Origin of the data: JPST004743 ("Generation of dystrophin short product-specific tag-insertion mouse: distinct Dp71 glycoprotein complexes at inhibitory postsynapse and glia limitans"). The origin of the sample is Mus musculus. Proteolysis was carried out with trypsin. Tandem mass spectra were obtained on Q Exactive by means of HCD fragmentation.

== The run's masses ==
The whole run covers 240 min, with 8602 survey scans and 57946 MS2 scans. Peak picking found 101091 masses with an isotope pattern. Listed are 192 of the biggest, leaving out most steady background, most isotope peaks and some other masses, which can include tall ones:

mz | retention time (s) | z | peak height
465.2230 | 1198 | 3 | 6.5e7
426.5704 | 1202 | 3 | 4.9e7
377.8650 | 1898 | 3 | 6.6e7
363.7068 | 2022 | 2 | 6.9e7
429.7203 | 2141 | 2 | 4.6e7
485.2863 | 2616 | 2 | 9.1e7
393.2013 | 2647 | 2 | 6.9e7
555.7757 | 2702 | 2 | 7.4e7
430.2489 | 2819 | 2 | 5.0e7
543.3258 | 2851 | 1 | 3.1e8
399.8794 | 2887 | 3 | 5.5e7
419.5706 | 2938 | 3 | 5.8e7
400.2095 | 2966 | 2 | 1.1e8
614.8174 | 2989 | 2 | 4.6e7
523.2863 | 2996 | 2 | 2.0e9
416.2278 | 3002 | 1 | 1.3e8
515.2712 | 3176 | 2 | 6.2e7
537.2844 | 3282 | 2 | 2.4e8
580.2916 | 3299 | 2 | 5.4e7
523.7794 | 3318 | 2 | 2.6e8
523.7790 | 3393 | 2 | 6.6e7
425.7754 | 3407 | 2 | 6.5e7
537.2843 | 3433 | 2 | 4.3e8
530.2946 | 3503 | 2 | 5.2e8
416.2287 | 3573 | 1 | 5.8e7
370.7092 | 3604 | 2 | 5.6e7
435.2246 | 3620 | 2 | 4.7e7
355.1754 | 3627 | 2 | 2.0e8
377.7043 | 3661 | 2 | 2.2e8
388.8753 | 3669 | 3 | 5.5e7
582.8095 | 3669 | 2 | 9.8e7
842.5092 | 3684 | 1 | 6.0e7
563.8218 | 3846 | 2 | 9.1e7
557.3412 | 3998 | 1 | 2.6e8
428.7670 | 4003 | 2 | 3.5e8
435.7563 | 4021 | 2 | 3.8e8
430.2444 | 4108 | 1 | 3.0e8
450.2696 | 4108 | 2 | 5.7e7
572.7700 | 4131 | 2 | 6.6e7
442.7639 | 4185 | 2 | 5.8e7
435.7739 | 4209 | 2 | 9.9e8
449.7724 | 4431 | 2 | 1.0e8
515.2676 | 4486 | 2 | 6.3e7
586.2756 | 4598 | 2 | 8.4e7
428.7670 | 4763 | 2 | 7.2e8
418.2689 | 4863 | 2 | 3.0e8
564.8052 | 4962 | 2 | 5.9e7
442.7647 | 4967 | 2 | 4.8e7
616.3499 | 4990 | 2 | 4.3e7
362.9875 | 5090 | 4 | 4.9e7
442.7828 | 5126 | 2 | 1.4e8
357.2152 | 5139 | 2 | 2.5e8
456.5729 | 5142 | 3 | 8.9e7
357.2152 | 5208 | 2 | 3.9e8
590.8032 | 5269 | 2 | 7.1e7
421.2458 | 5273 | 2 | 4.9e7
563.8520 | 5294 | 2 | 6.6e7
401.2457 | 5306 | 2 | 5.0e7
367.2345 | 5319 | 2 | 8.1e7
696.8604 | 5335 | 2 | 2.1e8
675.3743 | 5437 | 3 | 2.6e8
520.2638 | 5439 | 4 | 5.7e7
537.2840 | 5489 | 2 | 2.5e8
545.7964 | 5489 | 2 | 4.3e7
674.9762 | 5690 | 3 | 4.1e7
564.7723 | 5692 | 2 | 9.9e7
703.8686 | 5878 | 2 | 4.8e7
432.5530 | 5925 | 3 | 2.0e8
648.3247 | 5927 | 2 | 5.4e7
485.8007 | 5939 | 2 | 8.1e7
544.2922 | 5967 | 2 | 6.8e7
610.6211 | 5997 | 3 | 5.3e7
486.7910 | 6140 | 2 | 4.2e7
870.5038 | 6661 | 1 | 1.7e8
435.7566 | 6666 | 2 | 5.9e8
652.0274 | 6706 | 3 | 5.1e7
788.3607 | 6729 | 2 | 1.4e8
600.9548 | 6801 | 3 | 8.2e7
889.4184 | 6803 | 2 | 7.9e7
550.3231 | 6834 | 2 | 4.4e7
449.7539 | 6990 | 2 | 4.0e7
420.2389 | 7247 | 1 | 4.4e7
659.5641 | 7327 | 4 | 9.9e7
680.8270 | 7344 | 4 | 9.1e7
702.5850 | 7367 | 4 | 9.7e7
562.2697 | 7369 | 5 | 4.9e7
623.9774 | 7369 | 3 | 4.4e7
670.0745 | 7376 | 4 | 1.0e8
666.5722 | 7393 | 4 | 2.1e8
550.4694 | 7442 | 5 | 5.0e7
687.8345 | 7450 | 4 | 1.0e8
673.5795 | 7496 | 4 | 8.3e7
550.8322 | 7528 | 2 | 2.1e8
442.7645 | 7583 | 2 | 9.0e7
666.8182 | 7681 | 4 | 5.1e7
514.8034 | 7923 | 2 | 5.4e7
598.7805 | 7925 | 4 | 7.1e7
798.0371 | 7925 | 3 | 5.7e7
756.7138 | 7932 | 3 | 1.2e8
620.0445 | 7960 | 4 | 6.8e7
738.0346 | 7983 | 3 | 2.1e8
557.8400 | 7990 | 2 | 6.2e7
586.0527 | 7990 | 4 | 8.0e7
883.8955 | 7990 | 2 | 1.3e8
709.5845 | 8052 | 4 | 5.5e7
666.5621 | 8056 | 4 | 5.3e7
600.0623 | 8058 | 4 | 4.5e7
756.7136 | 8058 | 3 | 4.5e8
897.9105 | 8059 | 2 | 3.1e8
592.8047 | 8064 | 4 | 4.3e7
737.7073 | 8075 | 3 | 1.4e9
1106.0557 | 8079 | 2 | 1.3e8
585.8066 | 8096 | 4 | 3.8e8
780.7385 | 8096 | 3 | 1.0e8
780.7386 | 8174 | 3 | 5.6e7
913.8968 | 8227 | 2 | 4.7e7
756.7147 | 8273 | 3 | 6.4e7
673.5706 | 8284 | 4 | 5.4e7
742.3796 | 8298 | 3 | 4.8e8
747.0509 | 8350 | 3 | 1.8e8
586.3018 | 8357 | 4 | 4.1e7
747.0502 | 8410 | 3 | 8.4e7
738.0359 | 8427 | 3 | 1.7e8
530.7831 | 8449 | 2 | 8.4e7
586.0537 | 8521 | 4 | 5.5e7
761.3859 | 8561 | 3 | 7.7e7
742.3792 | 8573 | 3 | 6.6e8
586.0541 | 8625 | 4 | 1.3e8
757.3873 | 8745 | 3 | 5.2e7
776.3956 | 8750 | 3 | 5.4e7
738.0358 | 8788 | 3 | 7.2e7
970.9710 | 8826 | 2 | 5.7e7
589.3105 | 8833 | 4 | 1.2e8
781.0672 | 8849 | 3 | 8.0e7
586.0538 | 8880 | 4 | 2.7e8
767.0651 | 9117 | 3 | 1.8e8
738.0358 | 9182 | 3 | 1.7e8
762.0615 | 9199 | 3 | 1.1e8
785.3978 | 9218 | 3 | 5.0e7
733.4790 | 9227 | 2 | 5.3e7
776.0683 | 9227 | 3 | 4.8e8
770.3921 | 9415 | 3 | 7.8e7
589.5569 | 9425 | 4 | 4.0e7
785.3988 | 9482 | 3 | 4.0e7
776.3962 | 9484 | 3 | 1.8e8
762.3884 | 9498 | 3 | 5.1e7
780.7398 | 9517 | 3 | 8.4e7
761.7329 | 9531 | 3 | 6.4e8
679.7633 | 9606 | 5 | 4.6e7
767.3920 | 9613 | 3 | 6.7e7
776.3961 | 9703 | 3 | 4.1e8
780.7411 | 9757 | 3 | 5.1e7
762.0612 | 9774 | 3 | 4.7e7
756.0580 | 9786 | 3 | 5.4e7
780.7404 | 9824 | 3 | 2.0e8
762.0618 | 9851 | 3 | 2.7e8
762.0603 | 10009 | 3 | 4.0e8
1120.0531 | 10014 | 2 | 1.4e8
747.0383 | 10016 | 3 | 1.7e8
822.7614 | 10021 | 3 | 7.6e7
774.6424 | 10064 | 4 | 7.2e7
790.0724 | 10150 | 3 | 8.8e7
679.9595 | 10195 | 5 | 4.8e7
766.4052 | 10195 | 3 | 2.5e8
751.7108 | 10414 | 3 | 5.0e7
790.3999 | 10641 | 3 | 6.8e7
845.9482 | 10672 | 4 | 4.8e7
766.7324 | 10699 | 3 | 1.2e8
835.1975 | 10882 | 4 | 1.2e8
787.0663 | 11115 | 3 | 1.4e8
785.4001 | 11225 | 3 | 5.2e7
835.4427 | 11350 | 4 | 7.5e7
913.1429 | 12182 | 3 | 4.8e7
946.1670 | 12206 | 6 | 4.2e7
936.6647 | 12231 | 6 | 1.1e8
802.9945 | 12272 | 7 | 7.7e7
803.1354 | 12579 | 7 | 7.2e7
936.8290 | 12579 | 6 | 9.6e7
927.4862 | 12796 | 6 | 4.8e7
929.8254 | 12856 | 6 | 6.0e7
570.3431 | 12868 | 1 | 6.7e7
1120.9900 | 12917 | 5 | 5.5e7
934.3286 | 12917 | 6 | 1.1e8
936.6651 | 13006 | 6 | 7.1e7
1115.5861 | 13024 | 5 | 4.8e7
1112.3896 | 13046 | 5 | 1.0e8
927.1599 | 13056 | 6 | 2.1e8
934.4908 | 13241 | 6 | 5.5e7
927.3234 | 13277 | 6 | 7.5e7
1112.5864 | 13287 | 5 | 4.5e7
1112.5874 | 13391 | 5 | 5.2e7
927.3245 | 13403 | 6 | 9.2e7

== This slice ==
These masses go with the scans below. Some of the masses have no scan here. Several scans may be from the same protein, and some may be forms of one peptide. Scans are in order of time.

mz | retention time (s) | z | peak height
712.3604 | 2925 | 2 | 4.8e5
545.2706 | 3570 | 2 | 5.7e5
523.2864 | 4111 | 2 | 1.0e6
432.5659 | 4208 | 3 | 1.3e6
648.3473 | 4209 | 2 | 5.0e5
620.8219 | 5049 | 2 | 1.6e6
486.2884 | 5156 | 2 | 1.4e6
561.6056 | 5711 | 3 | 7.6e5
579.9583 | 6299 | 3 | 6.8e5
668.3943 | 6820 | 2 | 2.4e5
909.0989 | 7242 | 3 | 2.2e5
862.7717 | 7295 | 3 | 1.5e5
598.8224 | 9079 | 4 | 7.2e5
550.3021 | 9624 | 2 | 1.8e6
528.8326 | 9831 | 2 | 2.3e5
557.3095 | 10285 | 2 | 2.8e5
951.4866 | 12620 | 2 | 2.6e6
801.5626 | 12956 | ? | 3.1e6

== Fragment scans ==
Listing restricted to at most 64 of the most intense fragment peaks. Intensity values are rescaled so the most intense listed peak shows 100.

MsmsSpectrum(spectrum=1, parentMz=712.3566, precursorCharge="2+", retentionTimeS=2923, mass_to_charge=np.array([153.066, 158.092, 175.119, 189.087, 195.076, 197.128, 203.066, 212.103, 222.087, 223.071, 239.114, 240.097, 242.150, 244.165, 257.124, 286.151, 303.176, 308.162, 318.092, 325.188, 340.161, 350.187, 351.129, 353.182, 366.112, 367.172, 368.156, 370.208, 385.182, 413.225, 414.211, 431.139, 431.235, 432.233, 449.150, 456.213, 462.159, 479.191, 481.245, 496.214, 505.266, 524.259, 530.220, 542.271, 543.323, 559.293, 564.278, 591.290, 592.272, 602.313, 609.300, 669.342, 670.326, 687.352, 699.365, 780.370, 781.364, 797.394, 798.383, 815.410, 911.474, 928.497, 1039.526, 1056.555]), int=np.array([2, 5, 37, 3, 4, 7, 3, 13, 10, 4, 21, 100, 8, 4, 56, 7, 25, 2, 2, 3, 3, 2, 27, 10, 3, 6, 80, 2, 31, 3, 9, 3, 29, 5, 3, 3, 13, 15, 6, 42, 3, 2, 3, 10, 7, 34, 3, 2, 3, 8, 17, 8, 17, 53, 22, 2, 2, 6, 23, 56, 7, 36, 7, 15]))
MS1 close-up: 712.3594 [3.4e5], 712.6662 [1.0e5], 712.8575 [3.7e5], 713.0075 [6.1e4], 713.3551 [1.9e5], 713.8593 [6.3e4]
Labelled peaks: y(1) 175.12 | y(2) 303.18 | y(3) 431.24 | y(4) 559.29 | y(5) 687.35 | y(6) 815.41 | y(7) 928.50 | y(8) 1056.56 | b(2) 240.10 | b(3) 368.16 | b(4) 496.21 | b(5) 609.30 | y(1)-NH3 158.09 | y(2)-NH3 286.15 | y(3)-H2O 413.23 | y(3)-NH3 414.21 | y(4)-NH3 542.27 | y(5)-NH3 670.33 | y(6)-NH3 798.38 | y(7)-NH3 911.47 | y(8)-NH3 1039.53 | b(2)-H2O 222.09 | b(2)-NH3 223.07 | b(3)-NH3 351.13 | b(4)-NH3 479.19 | b(5)-H2O 591.29 | b(5)-NH3 592.27 | a(2) 212.10 | a(3) 340.16 | int. QL 242.15 | int. QQ 257.12 | int. QQL 370.21 | int. QQQ 385.18
Candidate sequences: {"[-17.0265]-QQQQLQQQQQR": "99%"}
Protein: Misshapen-like kinase 1 (Mink1, Q9JM52)

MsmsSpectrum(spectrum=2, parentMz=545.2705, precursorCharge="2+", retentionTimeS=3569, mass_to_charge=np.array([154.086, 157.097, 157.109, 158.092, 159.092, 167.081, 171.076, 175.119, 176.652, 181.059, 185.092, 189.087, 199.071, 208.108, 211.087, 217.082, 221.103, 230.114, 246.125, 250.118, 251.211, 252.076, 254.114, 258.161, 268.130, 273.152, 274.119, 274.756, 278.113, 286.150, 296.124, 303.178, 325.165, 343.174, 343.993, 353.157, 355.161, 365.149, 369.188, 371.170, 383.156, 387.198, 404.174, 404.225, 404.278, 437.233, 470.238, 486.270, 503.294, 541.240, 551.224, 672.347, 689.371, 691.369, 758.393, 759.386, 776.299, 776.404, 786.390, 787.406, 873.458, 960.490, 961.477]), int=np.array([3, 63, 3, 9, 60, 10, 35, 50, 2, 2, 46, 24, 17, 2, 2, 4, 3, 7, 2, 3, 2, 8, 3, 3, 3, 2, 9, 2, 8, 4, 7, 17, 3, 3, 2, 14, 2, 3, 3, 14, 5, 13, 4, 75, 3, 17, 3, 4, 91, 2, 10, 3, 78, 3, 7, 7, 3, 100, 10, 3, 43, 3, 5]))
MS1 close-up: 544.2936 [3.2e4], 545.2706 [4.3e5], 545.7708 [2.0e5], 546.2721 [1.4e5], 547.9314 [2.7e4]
Labelled peaks: y(1) 175.12 | y(2) 303.18 | y(3) 404.23 | y(4) 503.29 | y(5) 689.37 | y(6) 776.40 | y(7) 873.46 | y(7)^2 437.23 | y(8) 960.49 | b(2) 217.08 | y(1)-H2O 157.11 | y(1)-NH3 158.09 | y(2)-NH3 286.15 | y(3)-NH3 387.20 | y(4)-NH3 486.27 | y(5)-NH3 672.35 | y(6)-H2O 758.39 | y(6)-NH3 759.39 | b(2)-H2O 199.07 | b(3)-H2O 296.12 | b(4)-H2O 383.16 | a(2) 189.09 | int. SP-CO 157.10 | int. SP-H2O 167.08 | int. SP 185.09 | int. TQ 230.11 | int. SW-CO 246.13 | int. SW 274.12 | int. PSW 371.17 | int. PSWV 470.24 | W immonium 159.09
Candidate sequences: {"ESPSWVTQR": "99%"}
Protein: Voltage-dependent P/Q-type calcium channel subunit alpha-1A (Cacna1a, P97445)

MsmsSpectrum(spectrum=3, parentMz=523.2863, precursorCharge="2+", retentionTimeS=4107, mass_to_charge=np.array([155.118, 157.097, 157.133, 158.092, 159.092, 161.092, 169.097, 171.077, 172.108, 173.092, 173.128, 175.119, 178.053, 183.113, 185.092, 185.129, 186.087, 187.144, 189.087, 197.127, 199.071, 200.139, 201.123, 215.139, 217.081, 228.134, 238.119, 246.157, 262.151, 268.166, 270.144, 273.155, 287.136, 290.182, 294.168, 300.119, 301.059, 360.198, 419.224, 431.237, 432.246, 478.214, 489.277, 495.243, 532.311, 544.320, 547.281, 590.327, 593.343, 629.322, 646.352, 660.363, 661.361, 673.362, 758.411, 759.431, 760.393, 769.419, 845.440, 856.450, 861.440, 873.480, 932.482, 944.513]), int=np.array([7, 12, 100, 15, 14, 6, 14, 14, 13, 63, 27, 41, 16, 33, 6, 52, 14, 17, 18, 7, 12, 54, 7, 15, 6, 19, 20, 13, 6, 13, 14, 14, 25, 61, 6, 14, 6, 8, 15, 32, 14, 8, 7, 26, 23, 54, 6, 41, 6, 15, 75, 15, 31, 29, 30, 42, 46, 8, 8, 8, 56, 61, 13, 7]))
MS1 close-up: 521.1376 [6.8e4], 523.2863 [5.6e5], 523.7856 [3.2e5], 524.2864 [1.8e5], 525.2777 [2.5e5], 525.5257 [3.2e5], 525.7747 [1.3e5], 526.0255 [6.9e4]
Labelled peaks: y(2) 290.18 | y(3) 419.22 | y(4) 532.31 | y(5) 646.35 | y(6) 759.43 | y(7) 873.48 | y(8) 944.51 | b(2) 173.09 | b(3) 287.14 | y(1)-NH3 172.11 | y(2)-NH3 273.16 | y(5)-NH3 629.32 | y(7)-NH3 856.45
Candidate sequences: {"TANINLETR[+14.0157]": "60%", "TANINLE[+14.0157]TR": "10%", "anything else": "30%"}
Protein: Cleavage and polyadenylation specificity factor subunit 3 (Cpsf3, Q9QXK7), if the peptide is right

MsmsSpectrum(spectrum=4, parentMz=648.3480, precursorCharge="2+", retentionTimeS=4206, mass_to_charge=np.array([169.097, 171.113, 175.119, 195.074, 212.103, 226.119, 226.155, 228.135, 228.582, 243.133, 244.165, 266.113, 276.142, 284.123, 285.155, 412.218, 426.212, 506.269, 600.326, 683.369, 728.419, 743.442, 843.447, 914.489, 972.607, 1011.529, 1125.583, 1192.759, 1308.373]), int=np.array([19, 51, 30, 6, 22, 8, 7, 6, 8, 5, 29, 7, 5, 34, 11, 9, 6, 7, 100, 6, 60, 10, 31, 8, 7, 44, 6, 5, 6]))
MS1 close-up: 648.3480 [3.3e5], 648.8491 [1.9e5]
Labelled peaks: y(1) 175.12 | y(5) 600.33 | y(6) 728.42 | y(7) 843.45 | y(8) 914.49 | y(9) 1011.53 | y(9)^2 506.27 | y(10) 1125.58 | b(2) 171.11 | b(3) 285.16 | int. PA 169.10 | int. NP 212.10 | int. KP 226.16 | int. IN 228.14 | int. PAD 284.12 | int. PADK 412.22 | int. PAWA 426.21
Candidate sequences: {"GINPADKPAWAR": "99%"}
Protein: Misshapen-like kinase 1 (Mink1, Q9JM52)

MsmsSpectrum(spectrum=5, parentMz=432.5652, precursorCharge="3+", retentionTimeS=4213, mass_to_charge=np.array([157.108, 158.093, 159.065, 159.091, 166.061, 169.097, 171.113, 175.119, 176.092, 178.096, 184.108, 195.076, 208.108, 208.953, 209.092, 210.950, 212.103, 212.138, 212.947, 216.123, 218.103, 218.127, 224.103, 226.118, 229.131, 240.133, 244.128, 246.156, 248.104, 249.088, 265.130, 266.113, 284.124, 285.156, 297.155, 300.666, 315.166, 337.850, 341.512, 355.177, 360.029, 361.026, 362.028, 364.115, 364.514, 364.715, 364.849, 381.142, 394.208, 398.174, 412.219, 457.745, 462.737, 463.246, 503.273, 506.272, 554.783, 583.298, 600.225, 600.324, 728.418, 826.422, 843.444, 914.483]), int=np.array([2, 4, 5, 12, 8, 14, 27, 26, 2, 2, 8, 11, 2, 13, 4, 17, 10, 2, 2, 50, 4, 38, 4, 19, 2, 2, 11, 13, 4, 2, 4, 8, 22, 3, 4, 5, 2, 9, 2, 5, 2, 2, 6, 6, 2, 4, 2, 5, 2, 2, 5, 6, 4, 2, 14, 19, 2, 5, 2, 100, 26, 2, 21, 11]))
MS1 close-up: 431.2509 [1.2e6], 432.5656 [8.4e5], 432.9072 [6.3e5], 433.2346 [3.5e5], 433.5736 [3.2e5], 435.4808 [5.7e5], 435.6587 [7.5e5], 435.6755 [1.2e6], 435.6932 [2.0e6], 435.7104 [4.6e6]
Same neutral mass as scan 4, at another charge and at about the same time. Shared peaks include that scan's b(2), b(3), y(1), y(5), y(6), y(7), y(8) and y(9)^2.
Labelled peaks: y(1) 175.12 | y(2) 246.16 | y(4) 503.27 | y(5) 600.32 | y(5)^2 300.67 | y(6) 728.42 | y(6)^2 364.72 | y(7) 843.44 | y(8) 914.48 | y(8)^2 457.75 | y(9)^2 506.27 | y(9)^3 337.85 | b(2) 171.11 | b(3) 285.16 | y(1)-H2O 157.11 | y(1)-NH3 158.09 | y(2)-NH3 229.13 | y(3)-NH3^2 208.11 | y(5)-NH3 583.30 | y(7)-NH3 826.42 | y(10)-NH3^2 554.78 | int. PA 169.10 | int. NP-CO 184.11 | int. NP 212.10 | int. DK 244.13 | int. PAD 284.12 | int. ADK 315.17 | int. PAW 355.18 | int. PADK 412.22 | W immonium 159.09
Candidate sequences: {"GINPADKPAWAR": "99%"}
Protein: Misshapen-like kinase 1 (Mink1, Q9JM52)

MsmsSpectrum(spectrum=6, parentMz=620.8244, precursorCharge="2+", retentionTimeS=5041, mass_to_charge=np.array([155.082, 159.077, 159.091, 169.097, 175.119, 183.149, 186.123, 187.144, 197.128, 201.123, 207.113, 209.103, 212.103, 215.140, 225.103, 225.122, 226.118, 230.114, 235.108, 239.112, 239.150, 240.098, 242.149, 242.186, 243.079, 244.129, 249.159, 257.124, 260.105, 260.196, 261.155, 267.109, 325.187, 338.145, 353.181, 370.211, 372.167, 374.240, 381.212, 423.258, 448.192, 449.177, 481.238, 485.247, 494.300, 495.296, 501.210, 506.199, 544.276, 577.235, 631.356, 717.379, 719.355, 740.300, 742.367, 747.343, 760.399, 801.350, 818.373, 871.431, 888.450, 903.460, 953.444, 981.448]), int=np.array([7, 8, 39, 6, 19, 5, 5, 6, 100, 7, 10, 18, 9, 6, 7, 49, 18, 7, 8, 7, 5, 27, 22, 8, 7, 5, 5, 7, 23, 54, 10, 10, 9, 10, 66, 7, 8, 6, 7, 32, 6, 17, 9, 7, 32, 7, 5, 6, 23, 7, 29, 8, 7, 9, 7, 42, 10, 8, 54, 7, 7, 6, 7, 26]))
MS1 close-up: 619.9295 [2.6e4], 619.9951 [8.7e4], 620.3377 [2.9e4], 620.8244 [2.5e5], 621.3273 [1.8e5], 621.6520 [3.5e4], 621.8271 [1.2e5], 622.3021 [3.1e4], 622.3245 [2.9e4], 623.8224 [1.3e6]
Labelled peaks: y(2) 260.20 | y(3) 423.26 | y(4) 494.30 | y(5) 631.36 | y(6) 760.40 | y(7) 888.45 | b(2) 225.12 | b(3) 353.18 | b(4) 481.24 | b(6) 747.34 | b(7) 818.37 | b(8) 981.45 | y(2)-H2O 242.19 | y(7)-NH3 871.43 | b(2)-H2O 207.11 | b(7)-NH3 801.35 | a(2) 197.13 | a(3) 325.19 | a(8) 953.44 | int. HA 209.10 | int. AY 235.11 | int. EH-CO 239.11 | int. LQ 242.15 | int. QQ 257.12 | int. EH 267.11 | int. EHA 338.15 | int. LQQ 370.21 | int. HAY 372.17 | int. HAYL 485.25 | int. EHAY 501.21
Candidate sequences: {"[-17.0265]-QLQQEHAYLK": "99%"}
Protein: Misshapen-like kinase 1 (Mink1, Q9JM52)

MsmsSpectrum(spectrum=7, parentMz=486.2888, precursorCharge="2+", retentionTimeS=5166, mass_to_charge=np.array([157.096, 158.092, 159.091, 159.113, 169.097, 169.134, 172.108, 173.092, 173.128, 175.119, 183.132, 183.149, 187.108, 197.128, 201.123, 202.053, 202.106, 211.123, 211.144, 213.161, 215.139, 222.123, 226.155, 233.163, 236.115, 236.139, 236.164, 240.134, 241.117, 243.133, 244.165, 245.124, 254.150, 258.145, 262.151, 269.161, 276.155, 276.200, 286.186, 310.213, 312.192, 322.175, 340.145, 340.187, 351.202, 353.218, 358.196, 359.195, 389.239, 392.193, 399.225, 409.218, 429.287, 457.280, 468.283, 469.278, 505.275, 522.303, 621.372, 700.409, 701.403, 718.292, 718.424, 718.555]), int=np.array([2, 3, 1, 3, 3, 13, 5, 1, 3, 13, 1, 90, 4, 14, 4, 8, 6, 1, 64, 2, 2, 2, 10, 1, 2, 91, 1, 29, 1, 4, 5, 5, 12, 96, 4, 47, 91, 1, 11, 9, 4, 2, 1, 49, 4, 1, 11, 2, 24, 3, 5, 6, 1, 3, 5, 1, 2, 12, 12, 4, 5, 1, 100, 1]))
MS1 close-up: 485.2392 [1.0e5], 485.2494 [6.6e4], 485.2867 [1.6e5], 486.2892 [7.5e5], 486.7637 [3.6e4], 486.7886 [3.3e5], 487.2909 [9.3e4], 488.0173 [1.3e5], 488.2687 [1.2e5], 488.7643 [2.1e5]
Labelled peaks: y(1) 175.12 | y(3) 468.28 | y(5) 718.42 | b(1) 157.10 | b(2) 254.15 | b(6)^2 399.23 | y(1)-NH3 158.09 | y(5)-NH3 701.40 | y(5)-NH3^2 351.20 | b(2)-H2O 236.14 | a(2) 226.16
Candidate sequences: {"[+27.9949]-KPHLHRR": "55%", "K[+27.9949]PHLHRR": "20%", "anything else": "25%"}
Protein: Large ribosomal subunit protein bL9m (Mrpl9, Q99N94), if the peptide is right

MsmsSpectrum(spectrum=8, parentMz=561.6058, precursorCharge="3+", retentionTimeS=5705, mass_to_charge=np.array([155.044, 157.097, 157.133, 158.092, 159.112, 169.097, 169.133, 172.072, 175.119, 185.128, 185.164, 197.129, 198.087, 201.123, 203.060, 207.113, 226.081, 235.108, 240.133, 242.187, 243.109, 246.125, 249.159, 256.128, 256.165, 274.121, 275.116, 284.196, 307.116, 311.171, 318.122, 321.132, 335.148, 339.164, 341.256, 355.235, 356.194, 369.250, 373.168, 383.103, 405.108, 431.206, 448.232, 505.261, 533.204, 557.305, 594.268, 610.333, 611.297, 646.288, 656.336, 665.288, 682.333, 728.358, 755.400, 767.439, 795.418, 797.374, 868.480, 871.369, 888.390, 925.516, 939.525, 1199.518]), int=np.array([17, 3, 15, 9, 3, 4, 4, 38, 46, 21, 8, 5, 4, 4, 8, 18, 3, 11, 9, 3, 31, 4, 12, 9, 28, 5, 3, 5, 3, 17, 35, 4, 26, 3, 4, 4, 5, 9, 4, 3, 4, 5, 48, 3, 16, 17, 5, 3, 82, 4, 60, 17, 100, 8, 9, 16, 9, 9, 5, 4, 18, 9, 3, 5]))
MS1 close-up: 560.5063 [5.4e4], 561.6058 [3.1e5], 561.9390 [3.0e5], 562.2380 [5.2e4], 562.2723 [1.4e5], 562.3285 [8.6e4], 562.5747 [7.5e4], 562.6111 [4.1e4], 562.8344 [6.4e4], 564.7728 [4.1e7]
Labelled peaks: y(1) 175.12 | y(2) 335.15 | y(3) 448.23 | y(4) 611.30 | y(5) 682.33 | y(6) 795.42 | y(9) 1199.52 | b(2) 172.07 | b(3) 243.11 | b(4) 356.19 | b(7) 728.36 | b(8) 888.39 | y(1)-NH3 158.09 | y(2)-NH3 318.12 | y(3)-NH3 431.21 | y(4)-NH3 594.27 | b(2)-NH3 155.04 | b(3)-NH3 226.08 | b(4)-NH3 339.16 | b(8)-NH3 871.37 | int. AL-CO 157.13 | int. AL 185.13 | int. AY-CO 207.11 | int. AY 235.11 | int. LK 242.19 | int. C[+57.0215]I-CO 246.13 | int. C[+57.0215]I 274.12 | int. EDC[+57.0215] 405.11 | int. KEDC[+57.0215] 533.20
Candidate sequences: {"GNALKEDC[+57.0215]IAYIC[+57.0215]R": "99%"}
Protein: Misshapen-like kinase 1 (Mink1, Q9JM52)

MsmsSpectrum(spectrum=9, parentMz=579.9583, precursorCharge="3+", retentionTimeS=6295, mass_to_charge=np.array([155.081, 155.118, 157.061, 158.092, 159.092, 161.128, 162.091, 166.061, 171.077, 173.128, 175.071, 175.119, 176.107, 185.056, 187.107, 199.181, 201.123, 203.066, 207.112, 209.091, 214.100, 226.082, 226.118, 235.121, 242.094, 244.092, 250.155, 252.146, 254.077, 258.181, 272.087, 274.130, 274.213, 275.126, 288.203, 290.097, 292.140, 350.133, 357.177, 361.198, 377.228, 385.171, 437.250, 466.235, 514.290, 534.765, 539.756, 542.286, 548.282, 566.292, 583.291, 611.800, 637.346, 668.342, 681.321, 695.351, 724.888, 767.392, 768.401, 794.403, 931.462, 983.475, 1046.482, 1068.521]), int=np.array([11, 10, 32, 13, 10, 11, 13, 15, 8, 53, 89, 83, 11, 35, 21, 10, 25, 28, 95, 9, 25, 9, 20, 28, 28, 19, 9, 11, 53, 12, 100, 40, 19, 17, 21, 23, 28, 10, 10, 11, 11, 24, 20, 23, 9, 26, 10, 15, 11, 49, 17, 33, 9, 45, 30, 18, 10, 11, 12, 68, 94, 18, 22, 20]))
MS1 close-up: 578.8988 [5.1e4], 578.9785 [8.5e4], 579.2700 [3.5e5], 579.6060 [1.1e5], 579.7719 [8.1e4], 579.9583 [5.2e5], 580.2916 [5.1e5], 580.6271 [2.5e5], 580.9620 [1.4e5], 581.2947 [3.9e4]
Labelled peaks: y(1) 175.12 | y(3) 437.25 | y(4) 566.29 | y(5) 681.32 | y(6) 794.40 | y(7) 931.46 | y(7)^2 466.24 | y(8) 1068.52 | y(8)^2 534.77 | y(9)^2 583.29 | y(10)^2 611.80 | y(11)^2 668.34 | y(12)^2 724.89 | y(13)^2 768.40 | b(2) 203.07 | b(3) 290.10 | y(1)-NH3 158.09 | y(4)-H2O 548.28 | b(2)-H2O 185.06 | b(3)-H2O 272.09 | b(4)-H2O 385.17 | a(2) 175.07 | int. GP 155.08 | int. SI-CO 173.13 | int. SI 201.12 | int. PH 235.12 | int. HH 275.13 | int. GPH 292.14
Candidate sequences: {"DSSILGPHHLDEYVR": "99%"}
Protein: Voltage-dependent P/Q-type calcium channel subunit alpha-1A (Cacna1a, P97445)

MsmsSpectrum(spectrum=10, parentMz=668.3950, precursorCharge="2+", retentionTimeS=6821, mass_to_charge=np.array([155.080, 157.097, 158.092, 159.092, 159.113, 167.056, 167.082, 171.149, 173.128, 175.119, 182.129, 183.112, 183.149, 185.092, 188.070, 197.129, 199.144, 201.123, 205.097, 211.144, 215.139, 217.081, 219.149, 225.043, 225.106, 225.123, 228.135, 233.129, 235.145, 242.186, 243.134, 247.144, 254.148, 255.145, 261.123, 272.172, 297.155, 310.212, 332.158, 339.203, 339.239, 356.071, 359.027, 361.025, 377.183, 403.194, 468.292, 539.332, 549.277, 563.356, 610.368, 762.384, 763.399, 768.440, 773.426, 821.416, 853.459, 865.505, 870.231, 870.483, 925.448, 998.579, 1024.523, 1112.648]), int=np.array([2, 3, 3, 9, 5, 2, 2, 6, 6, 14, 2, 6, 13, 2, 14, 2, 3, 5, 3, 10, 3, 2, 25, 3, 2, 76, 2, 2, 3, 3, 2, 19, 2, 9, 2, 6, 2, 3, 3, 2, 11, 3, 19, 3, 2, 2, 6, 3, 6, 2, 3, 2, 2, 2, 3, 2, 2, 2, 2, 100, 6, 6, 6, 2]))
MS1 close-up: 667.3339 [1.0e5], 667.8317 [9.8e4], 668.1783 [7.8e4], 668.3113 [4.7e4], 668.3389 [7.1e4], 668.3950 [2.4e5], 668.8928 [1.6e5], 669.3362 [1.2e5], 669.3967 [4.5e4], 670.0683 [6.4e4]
Labelled peaks: y(1) 175.12 | y(2) 272.17 | y(4) 468.29 | y(5) 539.33 | y(6) 610.37 | y(7) 773.43 | y(8) 870.48 | y(9) 998.58 | b(2) 225.12 | b(5) 563.36 | y(1)-NH3 158.09 | y(2)-NH3 255.15 | y(8)-NH3 853.46 | a(2) 197.13 | a(3) 310.21 | int. PL-CO 183.15 | int. PL 211.14 | int. PY-CO 233.13 | int. LK 242.19 | int. PY 261.12 | int. PYA 332.16 | int. AAPV 339.20 | int. PLK 339.24
Candidate sequences: {"[+27.9949]-VPLKPYAAPVPR": "85%", "anything else": "15%"}
Protein: Misshapen-like kinase 1 (Mink1, Q9JM52)

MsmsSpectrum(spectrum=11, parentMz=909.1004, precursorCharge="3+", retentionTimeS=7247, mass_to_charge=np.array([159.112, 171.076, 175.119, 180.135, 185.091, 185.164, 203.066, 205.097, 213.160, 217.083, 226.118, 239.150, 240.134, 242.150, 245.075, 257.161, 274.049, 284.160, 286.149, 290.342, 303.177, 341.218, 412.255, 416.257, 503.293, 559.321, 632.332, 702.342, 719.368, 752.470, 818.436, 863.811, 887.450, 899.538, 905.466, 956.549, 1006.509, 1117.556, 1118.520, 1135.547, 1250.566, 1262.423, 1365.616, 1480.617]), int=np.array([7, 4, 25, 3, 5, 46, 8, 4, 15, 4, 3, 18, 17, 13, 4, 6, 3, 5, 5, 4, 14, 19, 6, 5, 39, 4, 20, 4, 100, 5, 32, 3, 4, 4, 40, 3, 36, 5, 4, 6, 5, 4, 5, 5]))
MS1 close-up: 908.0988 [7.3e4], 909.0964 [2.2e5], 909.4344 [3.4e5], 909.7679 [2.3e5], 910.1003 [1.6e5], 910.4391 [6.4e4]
Labelled peaks: y(1) 175.12 | y(2) 303.18 | y(3) 416.26 | y(4) 503.29 | y(5) 632.33 | y(6) 719.37 | y(7) 818.44 | y(8) 905.47 | y(9) 1006.51 | y(10) 1135.55 | y(11) 1250.57 | y(12) 1365.62 | y(13) 1480.62 | b(2) 213.16 | b(3) 341.22 | b(7) 752.47 | b(8) 899.54 | b(9) 956.55 | y(2)-NH3 286.15 | y(6)-NH3 702.34 | y(8)-H2O 887.45 | y(10)-H2O 1117.56 | y(10)-NH3 1118.52 | a(2) 185.16 | int. PS 185.09 | int. SD 203.07 | int. FG 205.10 | int. SE 217.08 | int. LQ 242.15 | int. DE 245.08 | int. QK 257.16 | int. PSV 284.16 | int. KPSV 412.26
Candidate sequences: {"VLQKPSVFGSDSDDDETSVSESLQR": "99%"}
Protein: Nuclear speckle splicing regulatory protein 1 (Nsrp1, Q5NCR9)

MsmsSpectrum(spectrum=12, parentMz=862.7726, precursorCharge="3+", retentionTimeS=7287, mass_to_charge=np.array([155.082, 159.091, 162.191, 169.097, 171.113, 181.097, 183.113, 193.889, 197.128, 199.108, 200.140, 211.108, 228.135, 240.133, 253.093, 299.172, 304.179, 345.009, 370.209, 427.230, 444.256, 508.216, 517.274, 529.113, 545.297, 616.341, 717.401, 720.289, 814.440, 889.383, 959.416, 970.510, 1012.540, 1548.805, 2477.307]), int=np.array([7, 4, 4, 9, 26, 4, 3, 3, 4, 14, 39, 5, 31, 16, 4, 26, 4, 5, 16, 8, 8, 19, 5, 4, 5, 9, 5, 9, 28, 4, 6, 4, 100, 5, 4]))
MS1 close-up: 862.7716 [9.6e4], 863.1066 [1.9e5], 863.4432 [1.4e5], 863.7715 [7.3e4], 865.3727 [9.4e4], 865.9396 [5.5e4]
Labelled peaks: y(4) 444.26 | y(5) 545.30 | y(6) 616.34 | y(8) 814.44 | y(10) 1012.54 | b(2) 228.14 | b(3) 299.17 | b(4) 370.21 | b(5) 517.27 | y(4)-NH3 427.23 | b(2)-NH3 211.11 | a(2) 200.14 | int. PA 169.10 | int. AV 171.11 | int. PT-H2O 181.10 | int. VP 197.13 | int. PT 199.11 | int. PAA 240.13 | int. HD 253.09 | int. PASHD 508.22
Candidate sequences: {"NLAAFPASHDPDPAAVPTPTATPSAR[+14.0157]": "35%", "anything else": "65%"}
Protein: Misshapen-like kinase 1 (Mink1, Q9JM52), if the peptide is right

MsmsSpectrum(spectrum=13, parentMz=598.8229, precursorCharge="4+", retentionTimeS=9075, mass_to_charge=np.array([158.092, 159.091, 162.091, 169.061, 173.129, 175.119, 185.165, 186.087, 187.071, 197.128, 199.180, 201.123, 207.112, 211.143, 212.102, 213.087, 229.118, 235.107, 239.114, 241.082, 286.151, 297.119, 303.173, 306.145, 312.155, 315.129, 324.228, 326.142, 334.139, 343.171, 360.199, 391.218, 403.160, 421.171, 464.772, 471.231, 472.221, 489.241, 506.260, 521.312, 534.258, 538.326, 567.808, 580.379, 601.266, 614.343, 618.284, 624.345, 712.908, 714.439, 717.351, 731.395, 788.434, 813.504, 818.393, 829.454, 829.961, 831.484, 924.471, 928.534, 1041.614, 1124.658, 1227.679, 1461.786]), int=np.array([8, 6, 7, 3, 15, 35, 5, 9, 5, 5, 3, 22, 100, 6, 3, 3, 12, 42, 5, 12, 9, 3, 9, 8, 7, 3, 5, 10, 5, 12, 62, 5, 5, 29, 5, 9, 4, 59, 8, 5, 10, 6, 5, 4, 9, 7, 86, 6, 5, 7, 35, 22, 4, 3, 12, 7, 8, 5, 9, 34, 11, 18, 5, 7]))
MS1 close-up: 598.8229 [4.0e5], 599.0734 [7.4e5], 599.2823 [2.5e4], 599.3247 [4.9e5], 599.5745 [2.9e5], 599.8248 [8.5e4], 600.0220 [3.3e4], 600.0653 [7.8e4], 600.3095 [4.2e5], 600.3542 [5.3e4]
Labelled peaks: y(1) 175.12 | y(3) 360.20 | y(4) 489.24 | y(5) 618.28 | y(6) 717.35 | y(7) 818.39 | b(2) 235.11 | b(3) 306.15 | b(4) 421.17 | b(5) 534.26 | b(8) 924.47 | b(10)^2 567.81 | b(11)^2 624.35 | b(13) 1461.79 | b(13)^2 731.40 | y(1)-NH3 158.09 | y(2)-NH3 286.15 | y(3)-NH3 343.17 | y(4)-H2O 471.23 | b(4)-H2O 403.16 | b(15)-H2O^2 829.45 | a(2) 207.11 | a(5) 506.26 | int. TV-CO 173.13 | int. GQ 186.09 | int. AD 187.07 | int. TV 201.12 | int. LP 211.14 | int. DL 229.12 | int. EGQ-H2O 297.12 | int. EGQ 315.13 | int. PLL 324.23 | int. FAD 334.14 | int. PHR 391.22 | int. PLLVD 538.33 | int. PHRPLL 714.44 | b(15)-H2O^2 M+1 829.96
Candidate sequences: {"SFADLPHRPLLVDLTVEEGQR": "99%"}
Protein: Misshapen-like kinase 1 (Mink1, Q9JM52)

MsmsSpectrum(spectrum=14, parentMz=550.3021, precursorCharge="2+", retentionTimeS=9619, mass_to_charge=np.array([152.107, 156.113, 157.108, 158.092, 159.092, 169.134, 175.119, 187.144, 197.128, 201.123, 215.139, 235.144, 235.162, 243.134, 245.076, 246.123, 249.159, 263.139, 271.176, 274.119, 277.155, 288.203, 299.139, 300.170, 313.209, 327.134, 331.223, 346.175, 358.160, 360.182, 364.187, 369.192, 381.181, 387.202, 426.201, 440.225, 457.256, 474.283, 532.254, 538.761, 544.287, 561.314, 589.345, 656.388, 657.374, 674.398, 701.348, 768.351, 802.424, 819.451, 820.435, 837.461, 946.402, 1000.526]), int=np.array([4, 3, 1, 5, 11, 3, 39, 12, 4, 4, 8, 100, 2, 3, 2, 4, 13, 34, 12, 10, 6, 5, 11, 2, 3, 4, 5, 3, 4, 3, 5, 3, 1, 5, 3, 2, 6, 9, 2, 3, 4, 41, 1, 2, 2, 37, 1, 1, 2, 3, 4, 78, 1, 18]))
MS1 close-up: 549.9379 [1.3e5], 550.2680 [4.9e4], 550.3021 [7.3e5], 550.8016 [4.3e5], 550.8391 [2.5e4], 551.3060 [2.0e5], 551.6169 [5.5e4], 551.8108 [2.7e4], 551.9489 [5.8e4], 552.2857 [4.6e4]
Labelled peaks: y(1) 175.12 | y(2) 288.20 | y(3) 474.28 | y(4) 561.31 | y(5) 674.40 | y(6) 837.46 | y(7) 1000.53 | b(2) 263.14 | b(3) 426.20 | y(1)-H2O 157.11 | y(1)-NH3 158.09 | y(2)-NH3 271.18 | y(3)-NH3 457.26 | y(4)-NH3 544.29 | y(5)-H2O 656.39 | y(5)-NH3 657.37 | y(6)-H2O 819.45 | y(6)-NH3 820.44 | a(2) 235.14 | int. LS 201.12 | int. SW-CO 246.12 | int. YL-CO 249.16 | int. SW 274.12 | int. YL 277.16 | int. YY-CO 299.14 | int. WL 300.17 | int. YY 327.13 | int. YLS-H2O 346.18 | int. YLS 364.19 | int. LSW-H2O 369.19 | int. LSW 387.20 | W immonium 159.09
Candidate sequences: {"VYYLSWLR": "99%"}
Protein: Misshapen-like kinase 1 (Mink1, Q9JM52) (or a close relative)

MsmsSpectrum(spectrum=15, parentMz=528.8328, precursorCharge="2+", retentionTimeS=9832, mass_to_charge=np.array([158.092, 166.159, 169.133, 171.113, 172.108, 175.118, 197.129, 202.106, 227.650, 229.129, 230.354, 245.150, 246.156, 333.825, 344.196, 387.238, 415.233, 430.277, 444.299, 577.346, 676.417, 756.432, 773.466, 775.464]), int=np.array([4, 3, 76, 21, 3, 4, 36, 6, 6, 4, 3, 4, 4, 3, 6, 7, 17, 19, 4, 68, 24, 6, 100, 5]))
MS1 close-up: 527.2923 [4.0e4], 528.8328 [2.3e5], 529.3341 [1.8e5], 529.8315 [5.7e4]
Labelled peaks: y(2) 246.16 | y(4) 430.28 | y(5) 577.35 | y(6) 676.42 | y(7) 773.47 | y(7)^2 387.24 | b(2) 171.11 | y(1)-NH3 172.11 | y(2)-NH3 229.13 | int. PV-CO 169.13 | int. PV 197.13 | int. PVF 344.20 | int. PVFA 415.23
Candidate sequences: {"GLIPVFALGR[+14.0157]": "80%", "anything else": "20%"}
Protein: Cleavage and polyadenylation specificity factor subunit 3 (Cpsf3, Q9QXK7), if the peptide is right

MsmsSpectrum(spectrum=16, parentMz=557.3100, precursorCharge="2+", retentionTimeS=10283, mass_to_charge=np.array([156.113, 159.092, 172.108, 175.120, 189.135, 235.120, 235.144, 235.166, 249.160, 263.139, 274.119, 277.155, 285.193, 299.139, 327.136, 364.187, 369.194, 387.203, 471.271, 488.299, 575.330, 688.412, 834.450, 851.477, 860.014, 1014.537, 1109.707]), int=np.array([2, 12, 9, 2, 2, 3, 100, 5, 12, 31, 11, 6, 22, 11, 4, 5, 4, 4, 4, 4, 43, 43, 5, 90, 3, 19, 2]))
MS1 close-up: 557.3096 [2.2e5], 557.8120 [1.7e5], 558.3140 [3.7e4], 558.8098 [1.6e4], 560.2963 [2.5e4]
Against scan 14, the neutral mass is about 14.02 Da heavier. Recurring here: that scan's b(2). Shifted by that mass: that scan's y(1) to 189.14, y(3) to 488.30, y(4) to 575.33, y(5) to 688.41, y(6) to 851.48.
Labelled peaks: y(1) 189.14 | y(3) 488.30 | y(4) 575.33 | y(5) 688.41 | y(6) 851.48 | y(7) 1014.54 | b(2) 263.14 | y(1)-NH3 172.11 | y(2)-NH3 285.19 | y(3)-NH3 471.27 | y(6)-NH3 834.45 | a(2) 235.14 | int. YL-CO 249.16 | int. SW 274.12 | int. YL 277.16 | int. YY-CO 299.14 | int. YY 327.14 | int. YLS 364.19 | int. LSW-H2O 369.19 | int. LSW 387.20 | W immonium 159.09
Candidate sequences: {"VYYLSWLR[+14.0157]": "90%"}
Protein: Misshapen-like kinase 1 (Mink1, Q9JM52) (or a close relative)

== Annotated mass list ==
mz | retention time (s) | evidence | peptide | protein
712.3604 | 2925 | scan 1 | [-17.0265]-QQQQLQQQQQR | Mink1
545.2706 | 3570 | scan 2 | ESPSWVTQR | Cacna1a
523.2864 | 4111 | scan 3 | TANINLETR[+14.0157] (uncertain) | Cpsf3, if the peptide is right
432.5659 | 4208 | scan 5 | GINPADKPAWAR | Mink1
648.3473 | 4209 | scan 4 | GINPADKPAWAR | Mink1
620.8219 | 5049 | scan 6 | [-17.0265]-QLQQEHAYLK | Mink1
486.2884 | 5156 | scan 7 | [+27.9949]-KPHLHRR (uncertain) | Mrpl9, if the peptide is right
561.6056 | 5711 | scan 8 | GNALKEDC[+57.0215]IAYIC[+57.0215]R | Mink1
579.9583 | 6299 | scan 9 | DSSILGPHHLDEYVR | Cacna1a
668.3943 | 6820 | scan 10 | [+27.9949]-VPLKPYAAPVPR | Mink1
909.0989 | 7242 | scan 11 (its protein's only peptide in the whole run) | VLQKPSVFGSDSDDDETSVSESLQR | Nsrp1 (rests on one peptide)
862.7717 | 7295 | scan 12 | NLAAFPASHDPDPAAVPTPTATPSAR[+14.0157] (only a guess) | Mink1, if the peptide is right
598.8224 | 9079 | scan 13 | SFADLPHRPLLVDLTVEEGQR | Mink1
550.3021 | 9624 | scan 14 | VYYLSWLR | Mink1 (or a close relative)
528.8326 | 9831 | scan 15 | GLIPVFALGR[+14.0157] (uncertain) | Cpsf3, if the peptide is right
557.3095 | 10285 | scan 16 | VYYLSWLR[+14.0157] | Mink1 (or a close relative)
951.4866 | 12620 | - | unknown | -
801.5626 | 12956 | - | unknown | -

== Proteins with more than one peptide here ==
- Scans 1, 4, 5, 6, 8, 10, 13, 14 and 16: 7 peptides of Misshapen-like kinase 1 (Mink1, Q9JM52). These scans cover residues 122-135, 371-381, 468-477, 512-523, 589-600, 1060-1067 and 1132-1152 of its 1308 residues. 1 of the peptides could also come from a close relative. Scan 12 may belong here too.
- Scans 2 and 9: 2 peptides of Voltage-dependent P/Q-type calcium channel subunit alpha-1A (Cacna1a, P97445). These scans cover residues 1771-1785 and 1978-1986 of its 2368 residues.